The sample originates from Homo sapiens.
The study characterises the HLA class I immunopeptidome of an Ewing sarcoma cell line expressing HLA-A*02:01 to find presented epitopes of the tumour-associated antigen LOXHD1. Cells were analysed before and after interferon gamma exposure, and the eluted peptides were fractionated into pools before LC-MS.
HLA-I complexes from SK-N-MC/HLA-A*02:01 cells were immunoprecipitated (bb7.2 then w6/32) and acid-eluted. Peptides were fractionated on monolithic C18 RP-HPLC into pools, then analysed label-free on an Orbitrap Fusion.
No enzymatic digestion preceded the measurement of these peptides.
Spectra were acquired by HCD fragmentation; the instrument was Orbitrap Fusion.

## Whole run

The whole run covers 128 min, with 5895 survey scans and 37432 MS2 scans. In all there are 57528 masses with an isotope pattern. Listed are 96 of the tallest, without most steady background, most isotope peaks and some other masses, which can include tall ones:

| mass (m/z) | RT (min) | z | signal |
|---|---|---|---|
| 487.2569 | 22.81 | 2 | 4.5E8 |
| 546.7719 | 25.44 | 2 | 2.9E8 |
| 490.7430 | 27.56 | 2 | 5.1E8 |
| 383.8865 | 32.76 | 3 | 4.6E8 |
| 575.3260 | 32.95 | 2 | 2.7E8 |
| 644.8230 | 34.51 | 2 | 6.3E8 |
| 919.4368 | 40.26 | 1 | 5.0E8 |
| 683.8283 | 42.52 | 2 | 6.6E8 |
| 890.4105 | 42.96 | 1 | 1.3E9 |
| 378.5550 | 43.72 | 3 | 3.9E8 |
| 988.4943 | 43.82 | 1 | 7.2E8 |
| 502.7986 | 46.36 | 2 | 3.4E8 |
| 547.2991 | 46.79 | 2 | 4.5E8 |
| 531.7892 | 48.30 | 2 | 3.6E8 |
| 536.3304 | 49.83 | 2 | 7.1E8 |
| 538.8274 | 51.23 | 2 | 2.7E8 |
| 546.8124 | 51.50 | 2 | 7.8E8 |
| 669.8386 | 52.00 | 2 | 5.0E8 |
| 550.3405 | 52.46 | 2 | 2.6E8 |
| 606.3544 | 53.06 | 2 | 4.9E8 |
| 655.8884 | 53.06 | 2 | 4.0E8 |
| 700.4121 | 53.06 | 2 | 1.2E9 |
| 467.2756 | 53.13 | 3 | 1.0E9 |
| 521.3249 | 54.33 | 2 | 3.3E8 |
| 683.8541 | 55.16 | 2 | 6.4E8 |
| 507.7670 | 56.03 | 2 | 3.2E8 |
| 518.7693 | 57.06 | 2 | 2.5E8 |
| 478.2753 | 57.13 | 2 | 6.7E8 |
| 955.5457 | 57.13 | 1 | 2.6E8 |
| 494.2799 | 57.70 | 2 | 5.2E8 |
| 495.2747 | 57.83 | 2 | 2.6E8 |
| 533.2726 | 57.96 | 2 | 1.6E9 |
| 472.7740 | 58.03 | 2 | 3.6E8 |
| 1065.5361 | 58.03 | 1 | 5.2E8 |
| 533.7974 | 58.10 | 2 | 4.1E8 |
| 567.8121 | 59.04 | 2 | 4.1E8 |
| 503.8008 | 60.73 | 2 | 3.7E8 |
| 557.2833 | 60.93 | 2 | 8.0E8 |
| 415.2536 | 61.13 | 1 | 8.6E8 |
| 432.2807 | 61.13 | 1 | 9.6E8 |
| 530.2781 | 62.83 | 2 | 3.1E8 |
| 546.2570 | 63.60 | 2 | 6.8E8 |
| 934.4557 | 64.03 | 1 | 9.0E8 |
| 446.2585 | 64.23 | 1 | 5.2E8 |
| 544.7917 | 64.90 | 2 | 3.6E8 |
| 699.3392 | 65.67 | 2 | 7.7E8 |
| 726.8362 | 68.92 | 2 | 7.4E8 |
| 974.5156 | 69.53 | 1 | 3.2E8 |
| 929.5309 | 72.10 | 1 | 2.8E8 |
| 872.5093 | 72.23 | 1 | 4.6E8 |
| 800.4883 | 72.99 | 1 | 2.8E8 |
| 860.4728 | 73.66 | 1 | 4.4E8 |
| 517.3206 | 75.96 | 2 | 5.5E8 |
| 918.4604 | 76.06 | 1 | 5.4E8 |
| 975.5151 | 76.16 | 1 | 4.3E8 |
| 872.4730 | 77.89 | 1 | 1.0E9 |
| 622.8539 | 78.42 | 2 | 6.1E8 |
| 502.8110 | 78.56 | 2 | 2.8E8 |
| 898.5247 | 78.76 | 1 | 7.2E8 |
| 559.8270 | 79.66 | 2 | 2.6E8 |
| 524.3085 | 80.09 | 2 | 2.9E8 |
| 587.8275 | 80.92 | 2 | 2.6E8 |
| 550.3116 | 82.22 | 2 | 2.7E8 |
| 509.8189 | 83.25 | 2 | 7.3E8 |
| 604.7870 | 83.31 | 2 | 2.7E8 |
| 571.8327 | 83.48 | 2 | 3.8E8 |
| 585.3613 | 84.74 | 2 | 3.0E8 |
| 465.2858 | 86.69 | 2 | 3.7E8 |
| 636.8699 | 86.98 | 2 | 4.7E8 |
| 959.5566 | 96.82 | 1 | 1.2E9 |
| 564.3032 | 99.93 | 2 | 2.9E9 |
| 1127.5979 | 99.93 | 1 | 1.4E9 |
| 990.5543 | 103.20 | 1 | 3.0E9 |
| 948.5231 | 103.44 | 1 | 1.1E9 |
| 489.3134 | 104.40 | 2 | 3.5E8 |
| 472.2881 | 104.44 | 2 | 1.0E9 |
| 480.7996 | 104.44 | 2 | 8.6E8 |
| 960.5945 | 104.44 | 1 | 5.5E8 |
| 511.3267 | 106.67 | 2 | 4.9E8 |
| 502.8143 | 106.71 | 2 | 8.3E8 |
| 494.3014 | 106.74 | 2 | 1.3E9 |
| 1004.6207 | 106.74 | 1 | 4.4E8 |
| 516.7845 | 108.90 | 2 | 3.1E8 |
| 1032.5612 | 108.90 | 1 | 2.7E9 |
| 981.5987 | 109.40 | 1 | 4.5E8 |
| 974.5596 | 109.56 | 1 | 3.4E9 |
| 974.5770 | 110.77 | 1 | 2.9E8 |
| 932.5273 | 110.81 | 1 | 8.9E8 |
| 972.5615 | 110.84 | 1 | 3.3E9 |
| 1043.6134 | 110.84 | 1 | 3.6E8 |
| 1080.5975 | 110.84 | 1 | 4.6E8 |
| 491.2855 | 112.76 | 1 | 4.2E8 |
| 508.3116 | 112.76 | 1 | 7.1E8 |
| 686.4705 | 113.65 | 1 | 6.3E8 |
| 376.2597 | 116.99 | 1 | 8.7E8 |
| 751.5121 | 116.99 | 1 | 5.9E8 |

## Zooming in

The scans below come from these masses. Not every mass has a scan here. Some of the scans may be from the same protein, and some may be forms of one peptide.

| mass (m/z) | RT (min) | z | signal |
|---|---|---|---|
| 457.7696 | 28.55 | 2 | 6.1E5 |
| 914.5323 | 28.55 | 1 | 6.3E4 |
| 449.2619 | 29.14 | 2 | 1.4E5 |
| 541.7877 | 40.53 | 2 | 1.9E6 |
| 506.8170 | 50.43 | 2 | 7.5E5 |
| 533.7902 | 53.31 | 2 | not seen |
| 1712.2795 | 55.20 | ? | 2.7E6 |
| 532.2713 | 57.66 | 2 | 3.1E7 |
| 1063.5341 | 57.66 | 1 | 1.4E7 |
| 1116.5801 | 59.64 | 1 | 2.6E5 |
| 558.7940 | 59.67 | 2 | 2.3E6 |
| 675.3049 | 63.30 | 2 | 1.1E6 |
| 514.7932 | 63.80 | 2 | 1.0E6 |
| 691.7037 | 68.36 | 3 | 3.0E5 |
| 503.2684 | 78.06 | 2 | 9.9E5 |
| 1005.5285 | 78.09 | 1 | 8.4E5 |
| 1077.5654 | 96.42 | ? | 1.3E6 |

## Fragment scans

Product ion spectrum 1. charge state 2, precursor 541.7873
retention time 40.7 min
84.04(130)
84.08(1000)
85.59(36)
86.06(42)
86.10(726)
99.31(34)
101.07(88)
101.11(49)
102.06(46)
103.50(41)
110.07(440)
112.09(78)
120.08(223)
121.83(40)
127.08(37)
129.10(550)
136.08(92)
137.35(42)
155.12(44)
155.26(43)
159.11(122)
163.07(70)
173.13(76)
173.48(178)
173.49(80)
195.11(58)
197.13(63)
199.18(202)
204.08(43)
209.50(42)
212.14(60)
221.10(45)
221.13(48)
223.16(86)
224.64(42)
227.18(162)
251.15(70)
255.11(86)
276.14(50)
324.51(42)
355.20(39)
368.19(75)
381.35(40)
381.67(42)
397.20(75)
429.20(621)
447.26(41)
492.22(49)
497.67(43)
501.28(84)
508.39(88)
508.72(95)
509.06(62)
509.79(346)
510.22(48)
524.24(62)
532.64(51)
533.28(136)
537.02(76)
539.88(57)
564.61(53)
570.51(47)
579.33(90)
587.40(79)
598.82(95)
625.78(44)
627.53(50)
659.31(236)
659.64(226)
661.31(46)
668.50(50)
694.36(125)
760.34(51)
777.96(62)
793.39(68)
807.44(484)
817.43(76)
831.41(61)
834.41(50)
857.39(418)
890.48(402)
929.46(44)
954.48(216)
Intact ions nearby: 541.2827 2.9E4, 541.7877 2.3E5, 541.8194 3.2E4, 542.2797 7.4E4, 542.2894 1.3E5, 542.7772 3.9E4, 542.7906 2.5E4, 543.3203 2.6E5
Annotation:
- y2 +SG, 163.07
- y5 +RIF, 579.33
- y6 +D, 694.36
- y7 +I, 807.44
- y8 +M(ox), 954.48
- b2 +KM(ox), 276.14
- y8-CH4SO, 890.48
- b2-CH4SO, 212.14
- a1, 101.11
- precursor-CH4SO^2, 509.79
- precursor-NH3^2, 533.28
- imm(K-NH3), 84.08
- imm(L/I), 86.10
- imm(R-NH3), 112.09
- imm(F), 120.08
Ranked matches:
- KM(ox)IDRIFSG	secure, 99%
Source protein: Serine/threonine-protein phosphatase 2A regulatory subunit B'' subunit beta (PPP2R3B, Q9Y5P8)

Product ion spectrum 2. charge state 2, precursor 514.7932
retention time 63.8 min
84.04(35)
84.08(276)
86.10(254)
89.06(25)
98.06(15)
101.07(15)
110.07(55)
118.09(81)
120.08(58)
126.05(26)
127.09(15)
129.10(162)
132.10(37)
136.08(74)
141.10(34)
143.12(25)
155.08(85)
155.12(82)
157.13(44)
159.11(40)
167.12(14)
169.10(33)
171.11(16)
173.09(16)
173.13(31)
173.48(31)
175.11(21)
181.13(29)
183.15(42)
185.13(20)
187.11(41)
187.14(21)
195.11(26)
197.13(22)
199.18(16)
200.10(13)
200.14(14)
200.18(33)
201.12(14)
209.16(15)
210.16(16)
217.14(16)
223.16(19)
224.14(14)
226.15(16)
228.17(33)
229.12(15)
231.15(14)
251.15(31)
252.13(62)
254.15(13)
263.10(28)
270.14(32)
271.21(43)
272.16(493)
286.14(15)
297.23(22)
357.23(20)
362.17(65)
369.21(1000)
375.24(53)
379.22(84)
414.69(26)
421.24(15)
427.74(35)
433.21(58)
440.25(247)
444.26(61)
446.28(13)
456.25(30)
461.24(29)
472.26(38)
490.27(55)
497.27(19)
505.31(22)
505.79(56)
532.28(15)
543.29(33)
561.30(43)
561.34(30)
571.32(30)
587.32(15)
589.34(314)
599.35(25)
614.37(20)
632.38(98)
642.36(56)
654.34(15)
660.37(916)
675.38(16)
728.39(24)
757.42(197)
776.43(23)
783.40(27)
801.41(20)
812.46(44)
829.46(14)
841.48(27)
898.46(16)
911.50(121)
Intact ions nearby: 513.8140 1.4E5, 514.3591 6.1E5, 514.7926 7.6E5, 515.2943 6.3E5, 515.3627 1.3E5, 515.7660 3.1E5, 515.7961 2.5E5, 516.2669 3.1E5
Annotation:
- y1 +V, 118.09
- y2 +G, 175.11
- y3 +P, 272.16
- y4 +P, 369.21
- y5 +A, 440.25
- y7 +DV, 654.34
- y8 +F, 801.41
- b2 +KV, 228.17
- b3 +F, 375.24
- b4 +D, 490.27
- b5 +V, 589.34
- b6 +A, 660.37
- b7 +P, 757.42
- b7^2, 379.22
- b8^2 +P, 427.74
- b9 +G, 911.50
- b9^2, 456.25
- y3-H2O, 254.15
- y8-H2O, 783.40
- b2-H2O, 210.16
- b3-H2O, 357.23
- b4-H2O, 472.26
- b5-H2O, 571.32
- b6-H2O, 642.36
- a2, 200.18
- a5, 561.34
- a6, 632.38
- precursor-H2O^2, 505.79
- internal PG-CO, 127.09
- internal AP-CO, 141.10
- internal VA-CO, 143.12
- internal PG, 155.08
- internal PP-CO, 167.12
- internal AP, 169.10
- internal VA, 171.11
- internal PP, 195.11
- internal PPG, 252.13
- internal FD, 263.10
- internal DVA, 286.14
- internal VFD, 362.17
- internal FDVA, 433.21
- imm(K-NH3), 84.08
- imm(F), 120.08
Ranked matches:
- KVFDVAPPGV	secure, 99%
Source protein: Probable ATP-dependent RNA helicase DHX34 (DHX34, Q14147)

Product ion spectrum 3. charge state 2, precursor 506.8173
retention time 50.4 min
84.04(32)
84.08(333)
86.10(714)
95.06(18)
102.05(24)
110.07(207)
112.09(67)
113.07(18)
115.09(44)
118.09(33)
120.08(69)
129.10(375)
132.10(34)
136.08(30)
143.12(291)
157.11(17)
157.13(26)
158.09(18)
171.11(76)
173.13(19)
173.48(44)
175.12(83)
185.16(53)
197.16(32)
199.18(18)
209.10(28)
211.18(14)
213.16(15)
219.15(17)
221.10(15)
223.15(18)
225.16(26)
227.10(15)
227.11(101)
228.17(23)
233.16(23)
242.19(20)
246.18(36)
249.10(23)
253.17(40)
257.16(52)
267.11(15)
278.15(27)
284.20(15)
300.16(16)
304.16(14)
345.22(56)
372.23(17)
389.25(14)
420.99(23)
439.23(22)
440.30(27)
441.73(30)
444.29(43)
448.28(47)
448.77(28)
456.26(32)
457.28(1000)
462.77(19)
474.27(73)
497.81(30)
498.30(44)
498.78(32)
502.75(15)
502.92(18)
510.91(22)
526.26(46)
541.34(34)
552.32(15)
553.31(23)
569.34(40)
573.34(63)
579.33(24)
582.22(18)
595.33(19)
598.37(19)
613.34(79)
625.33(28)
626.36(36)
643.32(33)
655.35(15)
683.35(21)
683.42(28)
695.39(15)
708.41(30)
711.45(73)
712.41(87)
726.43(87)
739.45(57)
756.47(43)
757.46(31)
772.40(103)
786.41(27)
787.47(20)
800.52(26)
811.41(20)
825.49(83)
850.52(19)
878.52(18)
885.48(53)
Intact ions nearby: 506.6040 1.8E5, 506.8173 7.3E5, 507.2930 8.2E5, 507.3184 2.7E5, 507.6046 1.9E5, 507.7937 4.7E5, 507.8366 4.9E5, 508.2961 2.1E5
Annotation:
- y1 +V, 118.09
- y4 +GLR, 444.29
- y5 +E, 573.34
- b2 +GL, 171.11
- b3 +I, 284.20
- b4 +R, 440.30
- b5 +E, 569.34
- b6 +G, 626.36
- b7 +L, 739.45
- b8^2 +R, 448.28
- y2-NH3, 257.16
- y6-NH3, 712.41
- y7-NH3, 825.49
- b5-NH3, 552.32
- b8-NH3, 878.52
- a2, 143.12
- a5, 541.34
- a6, 598.37
- a7, 711.45
- precursor-H2O^2, 497.81
- precursor-NH3^2, 498.30
- internal EGL, 300.16
- internal IREG, 456.26
- imm(E-H2O), 84.04
- imm(L/I), 86.10
- imm(E), 102.05
- imm(R-NH3), 112.09
Ranked matches:
- GLIREGLRV	secure, 99%
Source protein: BCL-6 corepressor (BCOR, Q6W2J9)
Probably mixed in: KLFVGLEHA [z=2] - y2 227.11, b2 242.19, b3 389.25, y5 526.26, y6 625.33, y7 772.40, b7 787.47, y8 885.48

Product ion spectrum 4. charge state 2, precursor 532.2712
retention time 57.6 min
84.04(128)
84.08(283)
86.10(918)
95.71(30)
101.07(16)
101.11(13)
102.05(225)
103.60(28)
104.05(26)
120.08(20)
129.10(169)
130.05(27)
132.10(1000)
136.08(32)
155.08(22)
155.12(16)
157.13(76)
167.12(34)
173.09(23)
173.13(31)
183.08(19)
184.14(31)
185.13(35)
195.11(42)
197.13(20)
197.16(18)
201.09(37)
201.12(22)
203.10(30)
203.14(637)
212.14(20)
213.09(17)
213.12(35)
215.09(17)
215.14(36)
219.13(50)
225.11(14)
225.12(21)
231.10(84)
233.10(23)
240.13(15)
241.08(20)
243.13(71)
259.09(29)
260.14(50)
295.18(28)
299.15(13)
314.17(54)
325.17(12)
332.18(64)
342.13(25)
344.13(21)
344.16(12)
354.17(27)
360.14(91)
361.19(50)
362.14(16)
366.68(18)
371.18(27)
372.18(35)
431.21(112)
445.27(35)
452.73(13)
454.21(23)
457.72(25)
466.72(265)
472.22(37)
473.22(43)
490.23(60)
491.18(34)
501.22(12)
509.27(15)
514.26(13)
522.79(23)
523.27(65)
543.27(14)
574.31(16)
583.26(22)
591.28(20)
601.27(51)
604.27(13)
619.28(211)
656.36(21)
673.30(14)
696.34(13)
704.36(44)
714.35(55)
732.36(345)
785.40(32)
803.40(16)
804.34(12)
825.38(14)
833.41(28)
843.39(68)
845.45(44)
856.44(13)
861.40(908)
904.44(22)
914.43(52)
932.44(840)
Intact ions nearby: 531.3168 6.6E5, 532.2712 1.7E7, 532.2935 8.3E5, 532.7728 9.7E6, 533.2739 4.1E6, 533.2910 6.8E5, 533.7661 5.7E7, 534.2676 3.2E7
Annotation:
- y1 +L, 132.10
- y2 +A, 203.14
- y3 +E, 332.18
- y4 +L, 445.27
- y5 +E, 574.31
- b2 +KM, 260.14
- b3 +T, 361.19
- b4 +E, 490.23
- b5 +E, 619.28
- b6 +L, 732.36
- b6^2, 366.68
- b7 +E, 861.40
- b7^2, 431.21
- b8 +A, 932.44
- b8^2, 466.72
- y2-H2O, 185.13
- y3-H2O, 314.17
- b3-NH3, 344.16
- b4-H2O, 472.22
- b5-H2O, 601.27
- b6-H2O, 714.35
- b7-H2O, 843.39
- b8-H2O, 914.43
- b8-H2O^2, 457.72
- a1, 101.11
- a5, 591.28
- a6, 704.36
- a7, 833.41
- a8, 904.44
- precursor-H2O^2, 523.27
- internal EA-CO, 173.09
- internal EA-H2O, 183.08
- internal EA, 201.09
- internal TE-CO, 203.10
- internal TE-H2O, 213.09
- internal MT-H2O, 215.09
- internal EL-CO, 215.14
- internal EL-H2O, 225.12
- internal TE, 231.10
- internal MT, 233.10
- internal EE-H2O, 241.08
- internal EL, 243.13
- internal EE, 259.09
- internal TEE-H2O, 342.13
- internal MTE-H2O, 344.13
- internal EEL-H2O, 354.17
- internal TEE, 360.14
- internal MTE, 362.14
- internal EEL, 372.18
- internal TEEL, 473.22
- internal MTEE, 491.18
- internal EELE, 501.22
- imm(E-H2O), 84.04
- imm(K-NH3), 84.08
- imm(L/I), 86.10
- imm(E), 102.05
- imm(M), 104.05
Ranked matches:
- KMTEELEAL	secure, 99%
Source protein: Serine/threonine-protein kinase MRCK alpha (CDC42BPA, Q5VT25) (or a close relative)

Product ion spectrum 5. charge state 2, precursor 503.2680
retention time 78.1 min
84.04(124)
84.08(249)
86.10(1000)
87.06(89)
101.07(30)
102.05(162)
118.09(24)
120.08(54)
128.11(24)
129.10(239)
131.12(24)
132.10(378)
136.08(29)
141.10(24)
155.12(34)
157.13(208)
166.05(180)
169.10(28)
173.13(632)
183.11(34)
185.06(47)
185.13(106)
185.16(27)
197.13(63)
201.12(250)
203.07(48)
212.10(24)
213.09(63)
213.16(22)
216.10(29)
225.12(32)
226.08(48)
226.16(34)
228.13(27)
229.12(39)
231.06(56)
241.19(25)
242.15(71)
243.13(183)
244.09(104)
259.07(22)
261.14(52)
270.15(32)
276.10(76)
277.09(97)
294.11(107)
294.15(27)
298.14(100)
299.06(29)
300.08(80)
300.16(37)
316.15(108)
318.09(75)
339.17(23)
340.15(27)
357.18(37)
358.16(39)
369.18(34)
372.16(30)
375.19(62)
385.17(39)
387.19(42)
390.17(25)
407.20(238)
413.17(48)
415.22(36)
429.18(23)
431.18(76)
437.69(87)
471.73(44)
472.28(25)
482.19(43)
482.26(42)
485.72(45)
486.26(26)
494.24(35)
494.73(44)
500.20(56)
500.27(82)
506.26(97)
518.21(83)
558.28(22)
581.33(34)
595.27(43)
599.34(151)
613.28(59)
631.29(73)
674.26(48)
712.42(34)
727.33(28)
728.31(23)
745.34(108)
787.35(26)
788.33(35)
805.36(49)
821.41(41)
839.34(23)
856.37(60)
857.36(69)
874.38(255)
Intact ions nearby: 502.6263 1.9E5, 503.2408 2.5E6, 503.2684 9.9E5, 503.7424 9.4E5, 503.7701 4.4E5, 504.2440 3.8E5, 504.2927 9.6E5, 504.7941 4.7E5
Annotation:
- y1 +M(ox), 166.05
- y2 +Q, 294.11
- y3 +L, 407.20
- y4 +V, 506.26
- y7 +DSL, 821.41
- b2 +AL, 185.13
- b3 +D, 300.16
- b4 +S, 387.19
- b5 +L, 500.27
- b6 +V, 599.34
- b7 +L, 712.42
- y1-CH4SO, 102.05
- y2-H2O, 276.10
- y2-NH3, 277.09
- y3-NH3, 390.17
- b4-H2O, 369.18
- b5-H2O, 482.26
- b6-H2O, 581.33
- a2, 157.13
- a5, 472.28
- internal LDS-H2O, 298.14
- internal LDS, 316.15
- internal DSLV, 415.22
- imm(Q-NH3), 84.04
- imm(L/I), 86.10
- imm(Q), 101.07
Ranked matches:
- ALDSLVLQM(ox)	secure, 99%
Source protein: Probable ATP-dependent RNA helicase DHX34 (DHX34, Q14147)

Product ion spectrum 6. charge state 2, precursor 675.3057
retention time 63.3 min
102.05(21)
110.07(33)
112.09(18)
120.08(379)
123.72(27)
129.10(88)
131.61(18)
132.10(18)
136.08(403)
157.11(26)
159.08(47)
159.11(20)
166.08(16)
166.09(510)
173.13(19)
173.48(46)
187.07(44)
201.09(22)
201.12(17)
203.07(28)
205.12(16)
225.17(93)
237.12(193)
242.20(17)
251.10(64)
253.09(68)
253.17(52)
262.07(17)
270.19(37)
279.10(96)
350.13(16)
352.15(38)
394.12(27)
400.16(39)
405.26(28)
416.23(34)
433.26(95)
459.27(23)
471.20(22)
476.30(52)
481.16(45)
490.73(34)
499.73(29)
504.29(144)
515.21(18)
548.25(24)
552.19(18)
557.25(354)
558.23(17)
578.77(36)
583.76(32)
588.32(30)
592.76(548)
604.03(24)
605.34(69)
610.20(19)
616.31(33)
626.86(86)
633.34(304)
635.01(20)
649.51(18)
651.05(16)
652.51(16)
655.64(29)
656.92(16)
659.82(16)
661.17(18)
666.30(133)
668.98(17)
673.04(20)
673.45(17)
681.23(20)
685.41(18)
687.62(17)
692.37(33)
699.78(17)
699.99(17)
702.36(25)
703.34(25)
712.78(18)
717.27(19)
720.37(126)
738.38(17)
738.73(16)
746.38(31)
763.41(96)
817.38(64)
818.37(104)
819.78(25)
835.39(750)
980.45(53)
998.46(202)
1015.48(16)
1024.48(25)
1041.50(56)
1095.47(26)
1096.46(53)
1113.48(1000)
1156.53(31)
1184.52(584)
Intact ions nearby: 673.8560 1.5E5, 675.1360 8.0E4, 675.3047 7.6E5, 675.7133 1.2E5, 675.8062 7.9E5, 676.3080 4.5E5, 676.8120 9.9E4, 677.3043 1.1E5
Annotation:
- y1 +F, 166.09
- y2 +A, 237.12
- y3 +D, 352.15
- y4 +Y, 515.21
- y6 +SD, 717.27
- b2 +RL, 270.19
- b3 +Y, 433.26
- b4 +A, 504.29
- b5 +E, 633.34
- b6 +S, 720.37
- b7 +D, 835.39
- b8 +Y, 998.46
- b8^2, 499.73
- b9 +D, 1113.48
- b9^2, 557.25
- b10 +A, 1184.52
- b10^2, 592.76
- b2-NH3, 253.17
- b3-NH3, 416.23
- b5-NH3, 616.31
- b6-H2O, 702.36
- b6-NH3, 703.34
- b7-H2O, 817.38
- b7-NH3, 818.37
- b8-H2O, 980.45
- b8-H2O^2, 490.73
- b9-H2O, 1095.47
- b9-NH3, 1096.46
- b9-H2O^2, 548.25
- b10-H2O^2, 583.76
- a2, 242.20
- a3, 405.26
- a4, 476.30
- a5, 605.34
- a6, 692.37
- a10, 1156.53
- precursor-H2O^2, 666.30
- internal DA-CO, 159.08
- internal DA, 187.07
- internal AE, 201.09
- internal SD, 203.07
- internal DY-CO, 251.10
- internal DY, 279.10
- internal YDA, 350.13
- internal DYD, 394.12
- internal SDYD, 481.16
- imm(E), 102.05
- imm(R-NH3), 112.09
- imm(F), 120.08
- imm(Y), 136.08
Ranked matches:
- RLYAESDYDAF	secure, 99%
Source protein: Probable ATP-dependent RNA helicase DHX34 (DHX34, Q14147)

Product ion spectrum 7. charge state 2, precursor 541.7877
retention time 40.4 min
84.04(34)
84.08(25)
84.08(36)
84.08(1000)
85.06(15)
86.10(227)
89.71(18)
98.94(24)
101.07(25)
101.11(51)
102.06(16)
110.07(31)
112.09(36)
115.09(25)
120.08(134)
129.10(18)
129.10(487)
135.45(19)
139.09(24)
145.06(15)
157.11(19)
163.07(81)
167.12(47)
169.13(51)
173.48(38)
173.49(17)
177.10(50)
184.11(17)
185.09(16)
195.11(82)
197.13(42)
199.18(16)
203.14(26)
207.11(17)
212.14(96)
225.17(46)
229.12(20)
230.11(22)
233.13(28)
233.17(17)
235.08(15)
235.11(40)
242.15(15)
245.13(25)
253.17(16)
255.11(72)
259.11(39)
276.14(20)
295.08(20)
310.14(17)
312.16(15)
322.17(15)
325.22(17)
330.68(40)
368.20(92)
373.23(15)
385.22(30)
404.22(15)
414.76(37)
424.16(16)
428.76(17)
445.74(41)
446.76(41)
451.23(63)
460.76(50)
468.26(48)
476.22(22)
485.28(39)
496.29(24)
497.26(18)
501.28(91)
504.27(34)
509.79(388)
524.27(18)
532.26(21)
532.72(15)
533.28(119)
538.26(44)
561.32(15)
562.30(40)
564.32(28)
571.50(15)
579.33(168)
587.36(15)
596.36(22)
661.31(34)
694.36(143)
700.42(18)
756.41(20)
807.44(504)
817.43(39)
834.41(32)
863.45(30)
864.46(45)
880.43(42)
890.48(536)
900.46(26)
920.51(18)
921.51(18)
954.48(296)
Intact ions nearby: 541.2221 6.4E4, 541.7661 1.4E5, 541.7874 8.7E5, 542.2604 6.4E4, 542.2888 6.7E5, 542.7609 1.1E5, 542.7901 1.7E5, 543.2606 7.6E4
The same precursor as scan 1 and at about the same time. Recurring here: scan 1's b2, y2, y5, y6, y7 and y8.
Annotation:
- y2 +SG, 163.07
- y3 +F, 310.14
- y5 +RI, 579.33
- y6 +D, 694.36
- y7 +I, 807.44
- y7^2, 404.22
- y8 +M(ox), 954.48
- b2 +KM(ox), 276.14
- b5^2 +IDR, 330.68
- b7 +IF, 920.51
- b7^2, 460.76
- b8^2 +S, 504.27
- y2-H2O, 145.06
- y5-H2O, 561.32
- y5-NH3, 562.30
- y8-CH4SO, 890.48
- b2-CH4SO, 212.14
- b2-NH3, 259.11
- b3-CH4SO, 325.22
- b5-CH4SO, 596.36
- b5-NH3^2, 322.17
- b6-NH3, 756.41
- a1, 101.11
- precursor-CH4SO^2, 509.79
- precursor-NH3^2, 533.28
- internal IDR, 385.22
- internal M(ox)IDR, 532.26
- imm(K-NH3), 84.08
- imm(L/I), 86.10
- imm(R-NH3), 112.09
- imm(F), 120.08
- b7 isotope, 921.51
Ranked matches:
- KM(ox)IDRIFSG	secure, 99%
Source protein: Serine/threonine-protein phosphatase 2A regulatory subunit B'' subunit beta (PPP2R3B, Q9Y5P8)

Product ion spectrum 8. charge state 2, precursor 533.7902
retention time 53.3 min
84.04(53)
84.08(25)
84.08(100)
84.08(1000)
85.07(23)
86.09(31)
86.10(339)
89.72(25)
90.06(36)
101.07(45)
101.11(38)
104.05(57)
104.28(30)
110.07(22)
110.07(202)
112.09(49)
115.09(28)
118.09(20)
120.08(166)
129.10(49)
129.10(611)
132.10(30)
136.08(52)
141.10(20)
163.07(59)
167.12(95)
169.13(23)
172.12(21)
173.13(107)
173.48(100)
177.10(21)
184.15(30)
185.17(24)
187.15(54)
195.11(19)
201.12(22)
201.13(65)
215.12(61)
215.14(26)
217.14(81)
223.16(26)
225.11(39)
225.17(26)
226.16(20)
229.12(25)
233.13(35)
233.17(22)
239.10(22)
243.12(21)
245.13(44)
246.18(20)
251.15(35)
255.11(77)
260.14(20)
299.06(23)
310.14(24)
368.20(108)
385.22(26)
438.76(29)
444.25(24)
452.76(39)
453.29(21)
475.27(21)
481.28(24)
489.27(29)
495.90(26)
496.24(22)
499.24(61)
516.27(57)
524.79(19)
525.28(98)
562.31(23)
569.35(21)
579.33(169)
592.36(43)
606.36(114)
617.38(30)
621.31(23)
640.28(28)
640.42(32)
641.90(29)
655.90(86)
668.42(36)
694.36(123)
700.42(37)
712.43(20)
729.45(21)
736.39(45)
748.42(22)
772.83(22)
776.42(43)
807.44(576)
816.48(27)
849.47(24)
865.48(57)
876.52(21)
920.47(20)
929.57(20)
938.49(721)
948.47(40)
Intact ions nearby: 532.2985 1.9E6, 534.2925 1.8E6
Relative to scan 1, the neutral mass is about 15.99 Da lighter. Shared peaks include that scan's y2, y5, y6 and y7. Shifted by that mass: scan 1's b2 to 260.14, y8 to 938.49.
Annotation:
- y2 +SG, 163.07
- y3 +F, 310.14
- y5 +RI, 579.33
- y6 +D, 694.36
- y7 +I, 807.44
- y8 +M, 938.49
- b2 +KM, 260.14
- b7^2, 452.76
- y5-NH3, 562.31
- y8-H2O, 920.47
- b2-NH3, 243.12
- b7-NH3^2, 444.25
- a1, 101.11
- precursor-H2O^2, 524.79
- precursor-NH3^2, 525.28
- internal IDR, 385.22
- internal MIDR, 516.27
- imm(K-NH3), 84.08
- imm(L/I), 86.10
- imm(M), 104.05
- imm(R-NH3), 112.09
- imm(F), 120.08
Ranked matches:
- KMIDRIFSG	secure, 99%
Source protein: Serine/threonine-protein phosphatase 2A regulatory subunit B'' subunit beta (PPP2R3B, Q9Y5P8)

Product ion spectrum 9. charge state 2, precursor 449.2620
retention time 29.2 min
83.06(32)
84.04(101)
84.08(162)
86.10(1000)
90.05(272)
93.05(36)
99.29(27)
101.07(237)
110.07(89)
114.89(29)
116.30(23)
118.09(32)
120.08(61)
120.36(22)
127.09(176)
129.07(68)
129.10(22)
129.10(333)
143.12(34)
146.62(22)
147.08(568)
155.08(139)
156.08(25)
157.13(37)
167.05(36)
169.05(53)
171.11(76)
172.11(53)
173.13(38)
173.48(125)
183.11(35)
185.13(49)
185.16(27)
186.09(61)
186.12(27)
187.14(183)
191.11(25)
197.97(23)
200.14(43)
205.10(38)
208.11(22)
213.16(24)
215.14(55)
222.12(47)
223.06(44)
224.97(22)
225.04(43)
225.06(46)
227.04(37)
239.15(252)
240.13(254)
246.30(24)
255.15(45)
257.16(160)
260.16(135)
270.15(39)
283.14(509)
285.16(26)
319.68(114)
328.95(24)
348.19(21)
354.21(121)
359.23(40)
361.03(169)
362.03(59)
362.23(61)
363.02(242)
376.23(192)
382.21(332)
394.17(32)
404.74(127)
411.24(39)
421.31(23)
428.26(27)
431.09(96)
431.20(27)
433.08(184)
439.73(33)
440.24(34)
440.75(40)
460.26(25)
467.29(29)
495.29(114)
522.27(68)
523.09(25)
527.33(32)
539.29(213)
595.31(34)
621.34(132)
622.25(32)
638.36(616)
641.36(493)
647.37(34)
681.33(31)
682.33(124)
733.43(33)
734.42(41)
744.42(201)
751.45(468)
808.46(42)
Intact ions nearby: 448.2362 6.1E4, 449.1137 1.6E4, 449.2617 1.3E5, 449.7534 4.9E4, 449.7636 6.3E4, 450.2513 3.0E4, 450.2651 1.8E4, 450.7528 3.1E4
Annotation:
- y1 +A, 90.05
- y2 +G, 147.08
- y3 +I, 260.16
- y4 +V, 359.23
- y7 +PGQ, 641.36
- b2 +KQ, 257.16
- b3 +P, 354.21
- b4 +G, 411.24
- b5 +Q, 539.29
- b5^2, 270.15
- b6 +V, 638.36
- b6^2, 319.68
- b7 +I, 751.45
- b7^2, 376.23
- b8 +G, 808.46
- b8^2, 404.74
- y2-H2O, 129.07
- b2-H2O, 239.15
- b2-NH3, 240.13
- b5-NH3, 522.27
- b6-NH3, 621.34
- b7-H2O, 733.43
- b7-NH3, 734.42
- precursor-NH3^2, 440.75
- internal PG-CO, 127.09
- internal IG-CO, 143.12
- internal PG, 155.08
- internal IG, 171.11
- internal VI-CO, 185.16
- internal GQ, 186.09
- internal VI, 213.16
- internal QPG, 283.14
- internal GQV, 285.16
- internal PGQV, 382.21
- internal PGQVI, 495.29
- imm(Q-NH3), 84.04
- imm(K-NH3), 84.08
- imm(L/I), 86.10
- imm(Q), 101.07
Ranked matches:
- KQPGQVIGA	secure, 99%
Source protein: YEATS domain-containing protein 2 (YEATS2, Q9ULM3)

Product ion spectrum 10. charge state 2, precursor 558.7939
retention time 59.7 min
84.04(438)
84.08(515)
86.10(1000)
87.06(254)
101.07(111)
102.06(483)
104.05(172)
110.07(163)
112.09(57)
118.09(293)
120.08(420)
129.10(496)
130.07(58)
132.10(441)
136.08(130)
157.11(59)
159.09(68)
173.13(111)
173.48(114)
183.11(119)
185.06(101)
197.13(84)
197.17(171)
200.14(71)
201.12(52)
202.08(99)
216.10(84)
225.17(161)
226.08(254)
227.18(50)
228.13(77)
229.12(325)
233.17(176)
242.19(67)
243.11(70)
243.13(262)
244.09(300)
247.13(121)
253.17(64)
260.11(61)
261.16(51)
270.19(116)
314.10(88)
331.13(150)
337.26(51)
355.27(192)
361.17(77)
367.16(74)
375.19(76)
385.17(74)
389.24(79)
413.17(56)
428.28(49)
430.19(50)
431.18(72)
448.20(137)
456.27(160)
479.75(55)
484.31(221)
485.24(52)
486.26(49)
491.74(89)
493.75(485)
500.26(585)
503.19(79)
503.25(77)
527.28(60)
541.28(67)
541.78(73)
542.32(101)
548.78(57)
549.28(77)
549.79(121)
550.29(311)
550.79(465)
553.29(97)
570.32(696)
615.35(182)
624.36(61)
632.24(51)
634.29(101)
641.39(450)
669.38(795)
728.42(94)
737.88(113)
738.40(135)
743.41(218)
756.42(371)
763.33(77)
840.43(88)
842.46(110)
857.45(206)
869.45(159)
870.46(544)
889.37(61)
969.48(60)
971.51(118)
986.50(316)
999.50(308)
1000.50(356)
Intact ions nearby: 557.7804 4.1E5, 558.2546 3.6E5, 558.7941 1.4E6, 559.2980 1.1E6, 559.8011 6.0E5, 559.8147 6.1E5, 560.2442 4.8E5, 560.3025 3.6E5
Annotation:
- y1 +V, 118.09
- y2 +E, 247.13
- y3 +N, 361.17
- y4 +S, 448.20
- b2 +RL, 270.19
- b3 +W, 456.27
- b4 +N, 570.32
- b5 +V, 669.38
- b6 +S, 756.42
- b7 +N, 870.46
- b8 +E, 999.50
- b8^2, 500.26
- y2-H2O, 229.12
- y4-H2O, 430.19
- y4-NH3, 431.18
- b2-NH3, 253.17
- b4-NH3, 553.29
- b6-H2O, 738.40
- b8-NH3^2, 491.74
- a3, 428.28
- a4, 542.32
- a5, 641.39
- a6, 728.42
- a7, 842.46
- a8, 971.51
- precursor-H2O^2, 549.79
- internal SNE, 331.13
- imm(E-H2O), 84.04
- imm(L/I), 86.10
- imm(N), 87.06
- imm(E), 102.06
- imm(R-NH3), 112.09
- imm(W), 159.09
- b8 isotope, 1000.50
Ranked matches:
- RLWNVSNEV	secure, 99%
Source protein: GATOR2 complex protein WDR24 (WDR24, Q96S15)
Probably mixed in: KILEMQNEL [z=2] - y1 132.10, b2 242.19, b3 355.27, y3 375.19, b4 484.31, y4 503.25, b5 615.35, y5 634.29, b6 743.41, y6 763.33, b7 857.45, b8 986.50

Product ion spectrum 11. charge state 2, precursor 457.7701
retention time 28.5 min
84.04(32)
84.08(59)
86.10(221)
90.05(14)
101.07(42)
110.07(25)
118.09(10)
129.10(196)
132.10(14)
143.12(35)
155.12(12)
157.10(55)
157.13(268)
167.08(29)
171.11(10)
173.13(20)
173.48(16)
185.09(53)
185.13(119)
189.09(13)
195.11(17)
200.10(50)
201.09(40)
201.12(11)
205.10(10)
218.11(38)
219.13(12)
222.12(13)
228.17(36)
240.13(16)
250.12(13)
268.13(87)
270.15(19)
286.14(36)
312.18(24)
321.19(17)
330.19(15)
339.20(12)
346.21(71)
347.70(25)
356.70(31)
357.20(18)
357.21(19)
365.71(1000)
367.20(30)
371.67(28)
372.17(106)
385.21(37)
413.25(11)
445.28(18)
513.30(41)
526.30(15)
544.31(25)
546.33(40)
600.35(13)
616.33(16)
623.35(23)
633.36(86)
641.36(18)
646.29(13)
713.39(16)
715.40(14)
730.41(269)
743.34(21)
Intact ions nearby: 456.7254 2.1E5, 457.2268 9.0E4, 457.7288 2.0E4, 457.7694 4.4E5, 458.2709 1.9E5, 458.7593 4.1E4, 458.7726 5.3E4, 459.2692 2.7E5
Annotation:
- y1 +A, 90.05
- y2 +Q, 218.11
- y3 +K, 346.21
- y4 +V, 445.28
- y5 +T, 546.33
- y6 +S, 633.36
- y7 +P, 730.41
- y7^2, 365.71
- b2 +AL, 185.13
- b8^2, 413.25
- y2-H2O, 200.10
- y2-NH3, 201.09
- y6-NH3, 616.33
- y7-NH3, 713.39
- y7-H2O^2, 356.70
- y7-NH3^2, 357.20
- a2, 157.13
- internal PS-CO, 157.10
- internal PS-H2O, 167.08
- internal TV-CO, 173.13
- internal PS, 185.09
- internal ST, 189.09
- internal TV, 201.12
- internal VK, 228.17
- internal PST-H2O, 268.13
- internal PST, 286.14
- internal PSTV, 385.21
- internal PSTVK, 513.30
- internal PSTVKQ, 641.36
- imm(Q-NH3), 84.04
- imm(K-NH3), 84.08
- imm(L/I), 86.10
- imm(Q), 101.07
Ranked matches:
- ALPSTVKQA	secure, 99%
Source protein: YEATS domain-containing protein 2 (YEATS2, Q9ULM3)

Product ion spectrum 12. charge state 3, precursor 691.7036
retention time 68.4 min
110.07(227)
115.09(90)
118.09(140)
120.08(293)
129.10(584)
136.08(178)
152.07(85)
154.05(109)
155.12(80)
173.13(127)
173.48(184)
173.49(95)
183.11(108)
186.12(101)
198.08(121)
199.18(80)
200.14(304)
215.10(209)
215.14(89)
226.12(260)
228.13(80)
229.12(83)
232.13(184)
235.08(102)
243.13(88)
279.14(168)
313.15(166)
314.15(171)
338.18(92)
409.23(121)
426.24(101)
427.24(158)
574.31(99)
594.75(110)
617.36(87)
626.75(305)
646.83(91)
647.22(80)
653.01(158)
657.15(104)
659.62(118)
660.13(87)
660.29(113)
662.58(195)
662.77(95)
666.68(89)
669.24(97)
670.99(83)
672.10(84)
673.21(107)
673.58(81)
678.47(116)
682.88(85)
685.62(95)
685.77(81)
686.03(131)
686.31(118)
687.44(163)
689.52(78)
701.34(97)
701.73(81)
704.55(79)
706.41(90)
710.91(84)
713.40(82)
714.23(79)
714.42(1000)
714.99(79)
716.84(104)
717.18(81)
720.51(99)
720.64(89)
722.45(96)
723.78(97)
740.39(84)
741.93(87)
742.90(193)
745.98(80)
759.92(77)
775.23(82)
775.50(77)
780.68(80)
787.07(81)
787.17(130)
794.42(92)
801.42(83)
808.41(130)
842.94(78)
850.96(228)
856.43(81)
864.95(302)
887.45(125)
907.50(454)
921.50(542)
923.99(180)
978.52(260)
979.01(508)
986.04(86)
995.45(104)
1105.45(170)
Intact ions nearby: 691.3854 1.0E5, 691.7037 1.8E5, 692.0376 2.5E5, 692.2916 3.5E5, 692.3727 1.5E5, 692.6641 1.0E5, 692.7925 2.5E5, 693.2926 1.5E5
Annotation: no assignments
Ranked matches: none found

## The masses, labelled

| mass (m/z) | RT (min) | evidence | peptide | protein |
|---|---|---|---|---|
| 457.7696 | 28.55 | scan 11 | ALPSTVKQA | YEATS2 |
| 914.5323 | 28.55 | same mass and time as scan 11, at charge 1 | ALPSTVKQA | YEATS2 |
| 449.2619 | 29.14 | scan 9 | KQPGQVIGA | YEATS2 |
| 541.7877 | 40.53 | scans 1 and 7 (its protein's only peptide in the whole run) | KM(ox)IDRIFSG | PPP2R3B (rests on one peptide) |
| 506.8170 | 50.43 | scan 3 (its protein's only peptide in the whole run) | GLIREGLRV | BCOR (rests on one peptide) |
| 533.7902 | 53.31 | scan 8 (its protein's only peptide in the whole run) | KMIDRIFSG | PPP2R3B (rests on one peptide) |
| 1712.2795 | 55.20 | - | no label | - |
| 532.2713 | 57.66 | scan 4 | KMTEELEAL | CDC42BPA (or a close relative) |
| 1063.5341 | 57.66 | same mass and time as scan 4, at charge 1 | KMTEELEAL | CDC42BPA (or a close relative) |
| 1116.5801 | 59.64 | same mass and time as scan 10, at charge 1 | RLWNVSNEV | WDR24 |
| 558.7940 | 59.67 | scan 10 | RLWNVSNEV | WDR24 |
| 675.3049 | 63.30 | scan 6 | RLYAESDYDAF | DHX34 |
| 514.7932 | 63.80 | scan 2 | KVFDVAPPGV | DHX34 |
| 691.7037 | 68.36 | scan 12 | no label | - |
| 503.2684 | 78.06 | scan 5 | ALDSLVLQM(ox) | DHX34 |
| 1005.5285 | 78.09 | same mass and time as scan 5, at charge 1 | ALDSLVLQM(ox) | DHX34 |
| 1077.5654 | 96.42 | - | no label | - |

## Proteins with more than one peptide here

- Scans 2, 5 and 6: 3 peptides of Probable ATP-dependent RNA helicase DHX34 (DHX34, Q14147). These scans cover residues 424-433, 502-512 and 524-532 of its 1143 residues.
- Scans 9 and 11: 2 peptides of YEATS domain-containing protein 2 (YEATS2, Q9ULM3). These scans cover residues 504-512 and 658-666 of its 1422 residues.